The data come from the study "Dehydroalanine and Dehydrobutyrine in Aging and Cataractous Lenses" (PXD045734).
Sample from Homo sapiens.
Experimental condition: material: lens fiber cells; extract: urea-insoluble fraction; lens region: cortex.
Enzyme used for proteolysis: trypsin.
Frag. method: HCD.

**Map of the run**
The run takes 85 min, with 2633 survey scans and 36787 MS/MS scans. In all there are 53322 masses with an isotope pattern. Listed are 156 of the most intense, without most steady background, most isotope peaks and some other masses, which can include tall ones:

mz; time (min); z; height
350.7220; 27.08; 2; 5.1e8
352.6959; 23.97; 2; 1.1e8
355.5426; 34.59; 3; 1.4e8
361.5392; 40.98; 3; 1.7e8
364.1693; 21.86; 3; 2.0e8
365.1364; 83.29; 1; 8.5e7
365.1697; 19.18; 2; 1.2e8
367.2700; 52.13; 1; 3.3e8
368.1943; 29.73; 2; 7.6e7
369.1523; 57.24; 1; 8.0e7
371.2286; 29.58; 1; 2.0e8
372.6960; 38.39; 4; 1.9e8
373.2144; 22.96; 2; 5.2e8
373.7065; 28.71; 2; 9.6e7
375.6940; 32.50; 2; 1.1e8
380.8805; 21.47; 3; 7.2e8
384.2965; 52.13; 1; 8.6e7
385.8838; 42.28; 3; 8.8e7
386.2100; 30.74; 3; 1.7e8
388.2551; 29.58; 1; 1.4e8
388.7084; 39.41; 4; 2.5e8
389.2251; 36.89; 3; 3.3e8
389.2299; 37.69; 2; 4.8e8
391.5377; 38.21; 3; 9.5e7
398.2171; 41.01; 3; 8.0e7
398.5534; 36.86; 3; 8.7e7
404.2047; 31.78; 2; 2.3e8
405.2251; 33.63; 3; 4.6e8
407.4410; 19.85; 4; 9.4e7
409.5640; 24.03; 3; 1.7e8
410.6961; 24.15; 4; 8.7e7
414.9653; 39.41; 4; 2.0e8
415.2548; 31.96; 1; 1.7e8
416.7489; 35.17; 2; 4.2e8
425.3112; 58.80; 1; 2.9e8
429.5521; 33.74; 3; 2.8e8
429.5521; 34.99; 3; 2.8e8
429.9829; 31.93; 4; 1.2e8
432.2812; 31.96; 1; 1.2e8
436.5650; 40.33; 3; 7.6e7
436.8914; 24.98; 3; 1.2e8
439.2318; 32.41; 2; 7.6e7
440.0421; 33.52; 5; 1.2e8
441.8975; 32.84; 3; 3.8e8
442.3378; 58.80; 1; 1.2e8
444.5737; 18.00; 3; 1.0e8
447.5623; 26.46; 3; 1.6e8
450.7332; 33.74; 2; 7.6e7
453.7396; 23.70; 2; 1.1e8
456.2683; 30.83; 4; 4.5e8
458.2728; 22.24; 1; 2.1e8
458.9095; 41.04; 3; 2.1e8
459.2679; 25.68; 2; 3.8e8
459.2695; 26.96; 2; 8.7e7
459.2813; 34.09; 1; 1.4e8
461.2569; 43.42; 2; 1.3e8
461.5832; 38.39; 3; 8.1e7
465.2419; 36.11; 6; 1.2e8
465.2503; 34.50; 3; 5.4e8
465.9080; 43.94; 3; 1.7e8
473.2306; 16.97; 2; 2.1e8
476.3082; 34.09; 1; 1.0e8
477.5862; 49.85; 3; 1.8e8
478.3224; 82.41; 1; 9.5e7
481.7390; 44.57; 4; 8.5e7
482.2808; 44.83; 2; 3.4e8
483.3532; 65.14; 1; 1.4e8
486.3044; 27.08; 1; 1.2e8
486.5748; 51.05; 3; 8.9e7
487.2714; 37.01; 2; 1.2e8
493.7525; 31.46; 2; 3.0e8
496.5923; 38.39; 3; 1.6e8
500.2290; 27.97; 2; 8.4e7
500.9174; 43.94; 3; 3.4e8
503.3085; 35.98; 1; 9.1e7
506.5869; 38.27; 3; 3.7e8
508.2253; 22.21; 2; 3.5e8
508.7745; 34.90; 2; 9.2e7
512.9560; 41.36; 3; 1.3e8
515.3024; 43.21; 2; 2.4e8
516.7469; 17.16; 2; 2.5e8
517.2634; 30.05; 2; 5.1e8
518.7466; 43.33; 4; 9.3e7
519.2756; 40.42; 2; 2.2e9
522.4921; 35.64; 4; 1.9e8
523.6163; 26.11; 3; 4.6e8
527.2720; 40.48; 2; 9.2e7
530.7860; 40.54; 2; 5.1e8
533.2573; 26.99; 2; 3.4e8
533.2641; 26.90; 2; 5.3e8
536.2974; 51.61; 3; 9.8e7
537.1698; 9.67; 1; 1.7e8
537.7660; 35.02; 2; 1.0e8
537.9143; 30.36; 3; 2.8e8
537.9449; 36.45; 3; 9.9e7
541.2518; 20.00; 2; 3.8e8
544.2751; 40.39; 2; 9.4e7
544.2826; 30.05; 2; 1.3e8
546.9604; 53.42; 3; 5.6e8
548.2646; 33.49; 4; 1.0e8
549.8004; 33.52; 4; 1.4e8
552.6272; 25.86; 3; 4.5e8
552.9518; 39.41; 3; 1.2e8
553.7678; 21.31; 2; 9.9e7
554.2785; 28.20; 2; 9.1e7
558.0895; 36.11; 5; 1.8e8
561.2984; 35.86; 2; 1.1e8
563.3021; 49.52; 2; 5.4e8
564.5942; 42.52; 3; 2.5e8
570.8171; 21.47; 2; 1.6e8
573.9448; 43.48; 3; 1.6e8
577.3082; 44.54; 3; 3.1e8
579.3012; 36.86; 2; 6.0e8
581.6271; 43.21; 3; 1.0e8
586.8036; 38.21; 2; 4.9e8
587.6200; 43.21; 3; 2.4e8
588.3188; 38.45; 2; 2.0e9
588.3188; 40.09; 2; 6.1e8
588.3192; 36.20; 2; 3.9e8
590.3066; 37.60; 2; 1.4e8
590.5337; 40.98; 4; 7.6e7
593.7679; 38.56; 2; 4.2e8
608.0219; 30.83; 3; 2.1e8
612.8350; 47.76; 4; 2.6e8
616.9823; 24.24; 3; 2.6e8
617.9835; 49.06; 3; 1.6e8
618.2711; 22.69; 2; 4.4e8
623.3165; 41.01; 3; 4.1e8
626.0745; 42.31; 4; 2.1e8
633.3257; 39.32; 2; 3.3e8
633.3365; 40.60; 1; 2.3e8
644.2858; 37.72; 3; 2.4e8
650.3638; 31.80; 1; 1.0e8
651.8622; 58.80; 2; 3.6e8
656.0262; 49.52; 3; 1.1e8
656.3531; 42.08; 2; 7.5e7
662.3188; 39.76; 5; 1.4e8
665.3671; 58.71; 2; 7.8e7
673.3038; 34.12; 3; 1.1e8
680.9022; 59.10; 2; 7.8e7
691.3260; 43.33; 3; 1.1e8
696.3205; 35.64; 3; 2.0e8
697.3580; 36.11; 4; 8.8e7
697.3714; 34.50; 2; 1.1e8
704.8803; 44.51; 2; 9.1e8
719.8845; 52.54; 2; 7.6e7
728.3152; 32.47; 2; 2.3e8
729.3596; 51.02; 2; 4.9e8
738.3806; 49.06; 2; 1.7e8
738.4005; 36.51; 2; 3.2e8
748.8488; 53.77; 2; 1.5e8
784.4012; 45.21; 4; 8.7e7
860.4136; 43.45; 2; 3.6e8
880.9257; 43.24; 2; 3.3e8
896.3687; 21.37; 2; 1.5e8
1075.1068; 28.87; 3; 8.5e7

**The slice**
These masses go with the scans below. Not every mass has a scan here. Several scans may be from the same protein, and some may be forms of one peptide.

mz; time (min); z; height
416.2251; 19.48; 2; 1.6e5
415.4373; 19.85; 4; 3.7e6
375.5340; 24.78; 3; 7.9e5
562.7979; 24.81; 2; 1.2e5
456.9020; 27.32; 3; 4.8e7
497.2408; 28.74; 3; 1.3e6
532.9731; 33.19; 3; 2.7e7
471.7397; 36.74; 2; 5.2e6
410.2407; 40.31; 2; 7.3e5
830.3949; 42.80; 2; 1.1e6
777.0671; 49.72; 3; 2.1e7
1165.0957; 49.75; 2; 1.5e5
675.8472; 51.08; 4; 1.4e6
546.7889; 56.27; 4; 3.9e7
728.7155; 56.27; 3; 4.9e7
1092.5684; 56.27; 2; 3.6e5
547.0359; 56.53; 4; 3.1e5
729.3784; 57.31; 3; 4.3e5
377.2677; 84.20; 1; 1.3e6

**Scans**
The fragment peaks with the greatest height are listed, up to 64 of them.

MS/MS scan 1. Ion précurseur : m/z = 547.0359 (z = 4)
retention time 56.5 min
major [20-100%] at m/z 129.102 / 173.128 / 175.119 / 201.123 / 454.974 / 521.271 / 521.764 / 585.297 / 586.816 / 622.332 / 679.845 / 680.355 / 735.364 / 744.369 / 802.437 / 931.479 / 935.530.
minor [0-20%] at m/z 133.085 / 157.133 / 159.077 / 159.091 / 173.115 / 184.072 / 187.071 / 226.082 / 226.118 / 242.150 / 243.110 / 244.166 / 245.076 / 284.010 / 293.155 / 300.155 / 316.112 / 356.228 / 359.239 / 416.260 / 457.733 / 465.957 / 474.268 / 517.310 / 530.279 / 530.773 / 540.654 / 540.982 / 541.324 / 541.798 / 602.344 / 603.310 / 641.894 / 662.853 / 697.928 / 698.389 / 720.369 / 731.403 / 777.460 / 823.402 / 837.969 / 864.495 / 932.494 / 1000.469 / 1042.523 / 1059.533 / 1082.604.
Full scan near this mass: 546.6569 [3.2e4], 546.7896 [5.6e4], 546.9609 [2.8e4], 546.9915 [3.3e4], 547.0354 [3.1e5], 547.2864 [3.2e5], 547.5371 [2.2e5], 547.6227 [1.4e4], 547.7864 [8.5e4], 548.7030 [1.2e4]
Interpretation: NKLNDLEDALQQ(deam)AKEDLAR
Est. probability: 0.95
Identified fragments: b5 (585.297), y12++ (679.845), y13++ (744.369), y8 (931.479), y11++ (622.332), y1 (175.119), y7 (802.437), y9-NH3++ (521.764), y10++ (586.816), y13-H2O++ (735.364), y9-H2O++ (521.271), b6 (698.389), y9++ (530.279), y6 (731.403), y3 (359.239), y9 (1059.533), y5 (603.310), y4 (474.268), internal DA (187.071), b5++ (293.155), internal EDA (316.112), b2-NH3 (226.118), internal LQ (242.150), internal DAL (300.155), b3 (356.228), y8-NH3++ (457.733), internal ED (245.076), internal DA-CO (159.077), y9-NH3 (1042.523)

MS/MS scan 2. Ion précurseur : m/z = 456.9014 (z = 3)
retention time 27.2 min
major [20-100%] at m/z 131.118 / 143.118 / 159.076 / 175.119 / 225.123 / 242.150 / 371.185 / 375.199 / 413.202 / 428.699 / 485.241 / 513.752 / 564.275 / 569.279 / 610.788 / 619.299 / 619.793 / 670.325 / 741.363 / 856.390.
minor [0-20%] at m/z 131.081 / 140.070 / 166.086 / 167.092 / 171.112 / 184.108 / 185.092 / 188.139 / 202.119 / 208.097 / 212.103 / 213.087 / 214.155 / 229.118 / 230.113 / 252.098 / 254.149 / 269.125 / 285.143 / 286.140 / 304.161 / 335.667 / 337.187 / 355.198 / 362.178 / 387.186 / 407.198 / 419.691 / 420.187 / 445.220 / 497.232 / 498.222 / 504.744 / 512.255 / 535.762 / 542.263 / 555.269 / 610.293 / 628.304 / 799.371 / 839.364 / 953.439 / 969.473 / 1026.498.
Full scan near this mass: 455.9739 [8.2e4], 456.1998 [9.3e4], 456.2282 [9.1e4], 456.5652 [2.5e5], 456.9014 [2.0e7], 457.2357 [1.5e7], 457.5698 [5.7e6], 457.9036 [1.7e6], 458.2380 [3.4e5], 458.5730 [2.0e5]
Interpretation: no reliable match

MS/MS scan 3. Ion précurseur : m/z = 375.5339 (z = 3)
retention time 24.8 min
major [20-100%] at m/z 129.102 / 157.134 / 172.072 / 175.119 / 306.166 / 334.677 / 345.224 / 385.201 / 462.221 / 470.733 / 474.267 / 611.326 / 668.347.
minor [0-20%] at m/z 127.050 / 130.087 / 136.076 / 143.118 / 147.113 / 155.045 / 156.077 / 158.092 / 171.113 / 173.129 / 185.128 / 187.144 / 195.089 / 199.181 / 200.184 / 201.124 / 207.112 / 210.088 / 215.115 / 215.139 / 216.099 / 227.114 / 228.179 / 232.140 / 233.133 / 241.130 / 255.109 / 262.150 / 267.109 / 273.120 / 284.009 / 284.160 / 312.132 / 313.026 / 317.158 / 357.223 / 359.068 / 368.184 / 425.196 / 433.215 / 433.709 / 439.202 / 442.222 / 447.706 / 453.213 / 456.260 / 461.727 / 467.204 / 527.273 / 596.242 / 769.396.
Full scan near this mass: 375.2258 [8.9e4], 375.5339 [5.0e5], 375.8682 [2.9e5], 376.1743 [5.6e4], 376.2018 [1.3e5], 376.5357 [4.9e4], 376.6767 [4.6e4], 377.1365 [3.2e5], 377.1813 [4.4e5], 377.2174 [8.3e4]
Interpretation: ALGNTGHEIGR
Est. probability: 0.99
Identified fragments: a2 (157.134), y9++ (470.733), y4 (474.267), y6 (668.347), y5++ (306.166), y3 (345.224), y9-NH3++ (462.221), y5 (611.326), y1 (175.119), y7++ (385.201), y6++ (334.677), internal GN (172.072), b2 (185.128), y2 (232.140), y7 (769.396), y9-H2O++ (461.727), y8++ (442.222), y8-NH3++ (433.709), internal GH (195.089), y10++ (527.273), b7-H2O++ (317.158), y8-H2O++ (433.215), y1-NH3 (158.092), internal LG-CO (143.118), internal GNT (273.120), internal GNT-H2O (255.109), internal NT (216.099), y4-H2O (456.260), y2-NH3 (215.115), internal HE (267.109), internal LG (171.113)

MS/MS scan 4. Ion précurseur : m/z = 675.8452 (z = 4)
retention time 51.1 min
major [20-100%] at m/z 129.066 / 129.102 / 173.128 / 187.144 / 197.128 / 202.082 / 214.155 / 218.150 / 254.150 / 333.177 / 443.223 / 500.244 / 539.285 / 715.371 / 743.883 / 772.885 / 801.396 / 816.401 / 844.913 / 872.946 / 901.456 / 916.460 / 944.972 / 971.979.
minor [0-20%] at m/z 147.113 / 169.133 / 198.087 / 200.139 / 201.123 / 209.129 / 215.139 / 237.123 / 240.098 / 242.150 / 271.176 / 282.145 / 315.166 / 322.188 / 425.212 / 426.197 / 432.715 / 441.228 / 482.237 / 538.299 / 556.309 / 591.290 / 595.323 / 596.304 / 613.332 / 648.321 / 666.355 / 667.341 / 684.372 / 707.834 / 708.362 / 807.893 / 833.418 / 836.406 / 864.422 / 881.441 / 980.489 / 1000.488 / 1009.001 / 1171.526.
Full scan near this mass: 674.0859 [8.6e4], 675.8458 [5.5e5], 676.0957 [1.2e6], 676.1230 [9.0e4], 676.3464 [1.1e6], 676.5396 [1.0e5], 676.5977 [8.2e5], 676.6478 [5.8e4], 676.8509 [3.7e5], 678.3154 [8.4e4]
Interpretation: QISNLQQSISDAEQRGENALK(cam)DAK
Est. probability: 0.40
Also possible: QISNLQQSISDAEQRGE(cam)NALKDAK 0.15; QISNLQQSISDAE(cam)QRGENALKDAK 0.15
The site of the modification is ambiguous.
Identified fragments for the first candidate: y15++ (844.913), y2 (218.150), y17++ (944.972), b4 (443.223), y1-H2O (129.102), y3 (333.177), y16++ (901.456), y14++ (801.396), y13++ (743.883), internal SN (202.082), a2 (214.155), b5-NH3 (539.285), b2 (242.150), y3-H2O (315.166), b4-NH3 (426.197), b4-H2O (425.212), y18-NH3++ (1000.488), b6-NH3 (667.341), b5 (556.309), b8-H2O (881.441), y2-NH3 (201.123), y12++ (708.362), y18++ (1009.001), y15-NH3++ (836.406), b5-H2O (538.299), y1 (147.113), b6 (684.372), y2-H2O (200.139), b6-H2O (666.355)

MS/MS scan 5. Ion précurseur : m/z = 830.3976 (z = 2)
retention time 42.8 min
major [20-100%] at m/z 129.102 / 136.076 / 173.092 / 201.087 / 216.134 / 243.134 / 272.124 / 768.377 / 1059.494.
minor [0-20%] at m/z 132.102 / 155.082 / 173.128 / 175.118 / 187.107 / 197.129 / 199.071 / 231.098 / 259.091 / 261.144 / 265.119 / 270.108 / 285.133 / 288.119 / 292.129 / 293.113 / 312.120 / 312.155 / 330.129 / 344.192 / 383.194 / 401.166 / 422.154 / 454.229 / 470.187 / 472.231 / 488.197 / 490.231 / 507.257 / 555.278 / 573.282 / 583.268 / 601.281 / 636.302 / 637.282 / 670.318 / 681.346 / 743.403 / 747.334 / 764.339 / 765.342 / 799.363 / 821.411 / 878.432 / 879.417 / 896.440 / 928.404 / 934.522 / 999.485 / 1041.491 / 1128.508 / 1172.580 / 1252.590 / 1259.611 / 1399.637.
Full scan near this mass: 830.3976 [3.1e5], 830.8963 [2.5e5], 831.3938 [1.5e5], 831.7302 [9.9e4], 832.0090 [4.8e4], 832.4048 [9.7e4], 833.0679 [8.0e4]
Interpretation: AEAESLYQSKYEEL
Est. probability: 0.99
Identified fragments: b2 (201.087), b3 (272.124), y2-H2O (243.134), a2 (173.092), imm Y (136.076), y8 (1059.494), y6 (768.377), internal SK (216.134), internal AES (288.119), internal YQ (292.129), y10 (1259.611), y1 (132.102), y5 (681.346), internal AES-H2O (270.108), y7 (896.440), b12 (1399.637), internal YE (293.113), internal YQSK (507.257), b6 (601.281), y7-H2O (878.432), b4 (401.166), internal YEE (422.154), y9 (1172.580), y7-NH3 (879.417), b6-H2O (583.268), y2 (261.144), b5 (488.197), internal YE-CO (265.119), internal QSK (344.192), internal EE-CO (231.098), y8-H2O (1041.491), internal EAE (330.129), internal EE (259.091), b11-H2O (1252.590), b5-H2O (470.187), b7 (764.339), internal EAE-H2O (312.120)

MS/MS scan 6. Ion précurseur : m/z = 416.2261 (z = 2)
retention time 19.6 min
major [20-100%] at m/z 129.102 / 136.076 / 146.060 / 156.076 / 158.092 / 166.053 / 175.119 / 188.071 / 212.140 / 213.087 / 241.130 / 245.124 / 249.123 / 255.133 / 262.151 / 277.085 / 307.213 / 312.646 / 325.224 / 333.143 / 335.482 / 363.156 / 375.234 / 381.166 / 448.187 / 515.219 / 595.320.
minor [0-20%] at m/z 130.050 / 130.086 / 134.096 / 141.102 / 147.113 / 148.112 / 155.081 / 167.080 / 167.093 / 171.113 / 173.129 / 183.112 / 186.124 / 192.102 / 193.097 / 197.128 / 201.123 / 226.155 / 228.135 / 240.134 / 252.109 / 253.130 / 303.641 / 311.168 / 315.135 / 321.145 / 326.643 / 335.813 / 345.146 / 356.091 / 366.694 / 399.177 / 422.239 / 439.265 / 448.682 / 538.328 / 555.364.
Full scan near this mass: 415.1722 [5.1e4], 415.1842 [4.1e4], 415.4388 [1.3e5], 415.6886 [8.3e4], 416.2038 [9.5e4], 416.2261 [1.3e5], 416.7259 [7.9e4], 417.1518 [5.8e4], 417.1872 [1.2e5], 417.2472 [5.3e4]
Interpretation: KPVNVQM(ox)
Est. probability: 0.70
Identified fragments: y1 (166.053), y2-NH3 (277.085), b3-H2O (307.213), b3 (325.224), b5 (538.328), b2 (226.155), b4 (439.265), b4-NH3 (422.239)

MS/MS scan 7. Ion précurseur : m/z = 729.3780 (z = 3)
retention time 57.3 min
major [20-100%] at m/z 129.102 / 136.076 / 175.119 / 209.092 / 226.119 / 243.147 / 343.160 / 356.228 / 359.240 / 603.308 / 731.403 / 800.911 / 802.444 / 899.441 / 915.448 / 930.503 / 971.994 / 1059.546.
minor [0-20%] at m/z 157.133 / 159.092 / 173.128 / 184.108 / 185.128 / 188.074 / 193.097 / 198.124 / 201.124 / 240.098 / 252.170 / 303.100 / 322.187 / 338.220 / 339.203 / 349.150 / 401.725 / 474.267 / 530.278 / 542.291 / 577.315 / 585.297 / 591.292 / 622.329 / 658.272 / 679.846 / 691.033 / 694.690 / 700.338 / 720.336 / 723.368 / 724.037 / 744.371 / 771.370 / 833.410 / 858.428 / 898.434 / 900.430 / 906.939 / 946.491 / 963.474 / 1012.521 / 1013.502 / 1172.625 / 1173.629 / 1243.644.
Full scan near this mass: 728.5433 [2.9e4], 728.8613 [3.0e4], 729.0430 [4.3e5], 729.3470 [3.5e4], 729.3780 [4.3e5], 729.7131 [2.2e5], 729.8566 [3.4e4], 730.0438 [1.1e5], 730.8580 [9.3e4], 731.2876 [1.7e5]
Interpretation: NKLNDLEDALQ(deam)QAKEDLAR at M+1
Est. probability: 0.90
Identified fragments: y17++ (971.994), b2-NH3 (226.119), y16++ (915.448), b2 (243.147), y5 (603.308), y7 (802.444), y6 (731.403), y3 (359.240), b3 (356.228), internal LND (343.160), y1 (175.119), y9 (1059.546), y8 (930.503), y14++ (800.911), b9 (1013.502), y13++ (744.371), y4 (474.267), precursor-NH3+++ (723.368), internal AL-CO (157.133), y15++ (858.428), b3-H2O (338.220), y12++ (679.846), internal AL (185.128), y16-NH3++ (906.939), b5 (585.297), y11++ (622.329), y11 (1243.644), y10 isotope (1173.629), b3-NH3 (339.203), y9++ (530.278), y17-NH3++ (963.474), y10 (1172.625), y7++ (401.725)

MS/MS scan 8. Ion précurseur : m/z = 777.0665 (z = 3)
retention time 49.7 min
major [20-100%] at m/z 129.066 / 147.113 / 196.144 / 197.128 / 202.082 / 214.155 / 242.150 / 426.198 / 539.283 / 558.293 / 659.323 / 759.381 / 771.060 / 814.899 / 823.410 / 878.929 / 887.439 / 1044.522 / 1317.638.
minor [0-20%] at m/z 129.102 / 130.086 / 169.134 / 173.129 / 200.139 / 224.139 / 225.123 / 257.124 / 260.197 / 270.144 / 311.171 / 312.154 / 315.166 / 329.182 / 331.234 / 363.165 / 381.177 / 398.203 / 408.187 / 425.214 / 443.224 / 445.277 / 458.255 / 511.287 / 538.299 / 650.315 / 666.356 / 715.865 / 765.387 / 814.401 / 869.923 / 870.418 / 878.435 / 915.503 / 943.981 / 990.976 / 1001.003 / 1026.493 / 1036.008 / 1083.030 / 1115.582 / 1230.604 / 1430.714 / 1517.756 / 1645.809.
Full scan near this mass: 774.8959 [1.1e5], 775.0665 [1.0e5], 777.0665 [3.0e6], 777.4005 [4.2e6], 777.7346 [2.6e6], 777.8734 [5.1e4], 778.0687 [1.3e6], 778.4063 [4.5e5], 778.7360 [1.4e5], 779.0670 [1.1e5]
Interpretation: QISNLQQSISDAEQRGENALK
Est. probability: 0.99
Identified fragments: a2 (214.155), precursor-H2O+++ (771.060), y19++ (1044.522), y14++ (759.381), y16-NH3++ (878.929), y15++ (823.410), internal SN (202.082), b2 (242.150), y16++ (887.439), b5-NH3 (539.283), b4-NH3 (426.198), y1 (147.113), y15-NH3++ (814.899), y12++ (659.323), y12 (1317.638), y10++ (558.293), internal ISN (315.166), y17++ (943.981), y1-H2O (129.102), y1-NH3 (130.086), b2-NH3 (225.123), y2 (260.197), y10 (1115.582), b2-H2O (224.139), b16++ (878.435), y13++ (715.865), y14 (1517.756), b19-H2O++ (1026.493), b3-NH3 (312.154), y15-H2O++ (814.401), b4 (443.224), y19-NH3++ (1036.008), b3-H2O (311.171), y18++ (1001.003), b16-NH3++ isotope (870.418), y4 (445.277), b4-H2O (425.214), b3 (329.182), b16-NH3++ (869.923), y11 (1230.604), internal QQ (257.124), y3 (331.234), y12-H2O++ (650.315), b20-H2O++ (1083.030), y15 (1645.809), y8++ (458.255), b5-H2O (538.299), y8 (915.503), b18-H2O++ (990.976), y13 (1430.714), b6-H2O (666.356)

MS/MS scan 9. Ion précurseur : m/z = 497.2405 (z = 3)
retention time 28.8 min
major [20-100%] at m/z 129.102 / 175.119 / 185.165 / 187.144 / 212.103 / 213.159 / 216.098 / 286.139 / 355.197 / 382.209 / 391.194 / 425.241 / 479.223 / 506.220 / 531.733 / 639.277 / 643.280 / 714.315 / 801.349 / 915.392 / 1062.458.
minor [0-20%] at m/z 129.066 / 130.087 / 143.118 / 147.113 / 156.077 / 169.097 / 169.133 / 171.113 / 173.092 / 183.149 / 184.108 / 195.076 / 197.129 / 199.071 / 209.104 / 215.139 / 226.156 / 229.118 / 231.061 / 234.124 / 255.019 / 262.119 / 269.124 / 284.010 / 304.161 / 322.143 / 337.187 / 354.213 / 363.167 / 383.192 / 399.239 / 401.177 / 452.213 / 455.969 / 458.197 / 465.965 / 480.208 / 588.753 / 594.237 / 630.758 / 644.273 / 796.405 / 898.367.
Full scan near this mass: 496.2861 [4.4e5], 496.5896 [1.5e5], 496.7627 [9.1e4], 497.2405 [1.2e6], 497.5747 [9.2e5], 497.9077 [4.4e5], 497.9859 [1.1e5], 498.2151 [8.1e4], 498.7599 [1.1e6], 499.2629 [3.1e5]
Interpretation: VITNFNSAHDTDR
Est. probability: 0.99
Identified fragments: a2 (185.165), y1 (175.119), y8 (915.392), y7 (801.349), y5 (643.280), y11++ (639.277), y9++ (531.733), y3 (391.194), b2 (213.159), y4 (506.220), y9 (1062.458), y6 (714.315), y5++ (322.143), y11-NH3++ (630.758), y10++ (588.753), y7++ (401.177), y8++ (458.197), y8-NH3 (898.367), internal TNF (363.167)

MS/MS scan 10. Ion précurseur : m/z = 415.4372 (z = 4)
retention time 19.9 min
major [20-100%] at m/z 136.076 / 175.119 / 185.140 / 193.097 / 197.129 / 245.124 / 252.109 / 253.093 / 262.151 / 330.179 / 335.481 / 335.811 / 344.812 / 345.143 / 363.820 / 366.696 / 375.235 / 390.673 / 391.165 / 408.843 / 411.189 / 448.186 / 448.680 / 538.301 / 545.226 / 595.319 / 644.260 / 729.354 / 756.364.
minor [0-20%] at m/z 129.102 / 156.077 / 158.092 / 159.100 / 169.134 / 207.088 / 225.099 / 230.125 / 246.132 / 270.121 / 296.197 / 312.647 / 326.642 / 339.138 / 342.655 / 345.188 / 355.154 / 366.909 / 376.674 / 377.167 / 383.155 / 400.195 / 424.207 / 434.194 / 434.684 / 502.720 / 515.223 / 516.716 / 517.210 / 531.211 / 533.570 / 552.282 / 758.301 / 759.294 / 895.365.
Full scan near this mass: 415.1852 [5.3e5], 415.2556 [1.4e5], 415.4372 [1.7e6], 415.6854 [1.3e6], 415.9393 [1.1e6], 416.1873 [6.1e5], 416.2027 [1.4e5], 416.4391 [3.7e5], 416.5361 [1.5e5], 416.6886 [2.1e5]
Interpretation: unidentified

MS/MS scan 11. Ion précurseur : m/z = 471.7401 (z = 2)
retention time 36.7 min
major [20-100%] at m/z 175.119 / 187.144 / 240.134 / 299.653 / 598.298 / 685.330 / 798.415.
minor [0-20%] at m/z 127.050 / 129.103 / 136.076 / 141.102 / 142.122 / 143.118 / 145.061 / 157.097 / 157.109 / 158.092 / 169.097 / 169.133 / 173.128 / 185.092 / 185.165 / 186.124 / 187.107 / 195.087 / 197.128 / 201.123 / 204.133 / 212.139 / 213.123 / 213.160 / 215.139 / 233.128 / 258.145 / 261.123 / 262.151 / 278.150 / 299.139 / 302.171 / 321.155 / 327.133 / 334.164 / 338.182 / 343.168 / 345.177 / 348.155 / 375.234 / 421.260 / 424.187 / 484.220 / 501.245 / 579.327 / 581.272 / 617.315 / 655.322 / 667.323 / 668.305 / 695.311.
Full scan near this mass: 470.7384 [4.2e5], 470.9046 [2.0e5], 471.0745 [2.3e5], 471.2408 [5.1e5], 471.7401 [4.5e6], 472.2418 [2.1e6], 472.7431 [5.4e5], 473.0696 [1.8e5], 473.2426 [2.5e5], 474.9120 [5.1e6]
Interpretation: unknown

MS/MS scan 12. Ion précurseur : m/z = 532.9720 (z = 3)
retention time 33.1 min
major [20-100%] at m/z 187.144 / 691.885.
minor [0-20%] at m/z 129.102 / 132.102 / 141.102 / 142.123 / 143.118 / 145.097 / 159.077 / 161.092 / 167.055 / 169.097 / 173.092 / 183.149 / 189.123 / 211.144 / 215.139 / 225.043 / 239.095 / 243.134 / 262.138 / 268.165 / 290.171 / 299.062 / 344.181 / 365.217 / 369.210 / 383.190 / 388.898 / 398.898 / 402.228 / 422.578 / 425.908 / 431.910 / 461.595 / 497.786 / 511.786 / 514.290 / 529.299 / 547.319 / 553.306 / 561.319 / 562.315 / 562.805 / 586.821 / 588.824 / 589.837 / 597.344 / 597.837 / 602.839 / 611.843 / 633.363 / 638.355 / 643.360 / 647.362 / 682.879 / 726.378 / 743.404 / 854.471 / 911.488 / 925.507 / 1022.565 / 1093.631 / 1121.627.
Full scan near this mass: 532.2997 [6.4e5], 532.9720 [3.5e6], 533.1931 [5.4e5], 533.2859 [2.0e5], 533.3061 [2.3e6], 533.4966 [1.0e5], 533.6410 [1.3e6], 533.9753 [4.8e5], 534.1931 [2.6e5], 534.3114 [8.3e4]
Interpretation: no confident match

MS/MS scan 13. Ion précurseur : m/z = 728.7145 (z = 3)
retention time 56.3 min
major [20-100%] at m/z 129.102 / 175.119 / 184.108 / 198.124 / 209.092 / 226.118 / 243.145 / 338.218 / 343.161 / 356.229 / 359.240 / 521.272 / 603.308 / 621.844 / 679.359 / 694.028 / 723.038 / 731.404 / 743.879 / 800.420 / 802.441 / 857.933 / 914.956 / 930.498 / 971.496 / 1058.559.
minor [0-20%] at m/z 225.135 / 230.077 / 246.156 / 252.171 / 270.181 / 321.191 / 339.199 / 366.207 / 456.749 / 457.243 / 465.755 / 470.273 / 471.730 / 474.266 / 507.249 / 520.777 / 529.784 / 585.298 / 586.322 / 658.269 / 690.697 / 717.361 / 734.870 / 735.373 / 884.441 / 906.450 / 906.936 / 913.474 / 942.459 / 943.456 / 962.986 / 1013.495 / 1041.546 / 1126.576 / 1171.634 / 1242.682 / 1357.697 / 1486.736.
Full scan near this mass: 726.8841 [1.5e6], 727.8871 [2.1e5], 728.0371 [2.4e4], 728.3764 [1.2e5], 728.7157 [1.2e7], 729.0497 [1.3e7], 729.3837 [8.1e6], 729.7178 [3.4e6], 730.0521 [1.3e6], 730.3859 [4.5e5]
Against scan 1, the neutral mass is about 0.99 Da lighter. Shared peaks include scan 1's b3, b5, y1, y3, y4, y5, y6 and y7. Shifted by that mass, divided by the ion's charge: that scan's y8 to 930.498, y9 to 1058.559, y9++ to 529.784, y10++ to 586.322, y11++ to 621.844.
Interpretation: NKLNDLEDALQQAKEDLAR
Est. probability: 0.99
Identified fragments: y16++ (914.956), y17++ (971.496), b2-NH3 (226.118), b2 (243.145), b3 (356.229), y7 (802.441), y3 (359.240), y8 (930.498), y9 (1058.559), y5 (603.308), y6 (731.404), precursor-NH3+++ (723.038), y14++ (800.420), y15++ (857.933), y11++ (621.844), internal LND (343.161), b3-H2O (338.218), y1 (175.119), y13++ (743.879), y9-NH3++ (521.272), y12++ (679.359), y4 (474.266), y12 (1357.697), y10++ (586.322), b9 (1013.495), y8-NH3 (913.474), b2-H2O (225.135), y16-NH3++ (906.450), b5 (585.298), internal ND (230.077), y11 (1242.682), y4-NH3 (457.243), b3-NH3 (339.199), y10 (1171.634), y18+++ (690.697), y13 (1486.736), y9-H2O++ (520.777), y17-NH3++ (962.986), y9++ (529.784), y6++ (366.207), y8-H2O++ (456.749), b8++ (471.730), y8++ (465.755), b4 (470.273), b10 (1126.576), y2 (246.156), b8 isotope (943.456), b8 (942.459), y13-NH3++ (735.373), y13-H2O++ (734.870), b9++ (507.249)

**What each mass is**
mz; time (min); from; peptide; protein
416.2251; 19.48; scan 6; KPVNVQM(ox) (uncertain); TGM3, if the peptide is right
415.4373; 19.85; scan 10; unlabelled; -
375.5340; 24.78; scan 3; ALGNTGHEIGR; DMKN
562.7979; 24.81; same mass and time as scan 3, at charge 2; ALGNTGHEIGR; DMKN
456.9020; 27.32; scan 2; unlabelled; -
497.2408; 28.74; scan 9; VITNFNSAHDTDR; TGM3
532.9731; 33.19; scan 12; unlabelled; -
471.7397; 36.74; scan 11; unlabelled; -
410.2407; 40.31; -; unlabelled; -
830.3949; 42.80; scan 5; AEAESLYQSKYEEL; KRT1 (or a close relative), a contaminant
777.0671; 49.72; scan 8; QISNLQQSISDAEQRGENALK; KRT1 (or a close relative), a contaminant
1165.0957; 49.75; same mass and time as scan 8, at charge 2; QISNLQQSISDAEQRGENALK; KRT1 (or a close relative), a contaminant
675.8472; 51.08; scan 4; QISNLQQSISDAEQRGENALK(cam)DAK (only a guess); KRT1 (or a close relative), a contaminant, if the peptide is right
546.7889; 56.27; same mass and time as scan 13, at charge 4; NKLNDLEDALQQAKEDLAR; KRT1 (or a close relative), a contaminant
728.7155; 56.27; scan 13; NKLNDLEDALQQAKEDLAR; KRT1 (or a close relative), a contaminant
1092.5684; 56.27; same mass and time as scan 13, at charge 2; NKLNDLEDALQQAKEDLAR; KRT1 (or a close relative), a contaminant
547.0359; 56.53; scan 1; NKLNDLEDALQQ(deam)AKEDLAR; KRT1 (or a close relative), a contaminant
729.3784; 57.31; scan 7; NKLNDLEDALQ(deam)QAKEDLAR at M+1; KRT1 (or a close relative), a contaminant
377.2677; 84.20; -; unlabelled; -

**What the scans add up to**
- Scans 1, 5, 7, 8 and 13: 3 peptides of Keratin, type II cytoskeletal 1 (KRT1, P04264), a common contaminant. These scans cover residues 367-380, 418-438 and 442-460 of its 644 residues. Scan 4 may belong here too.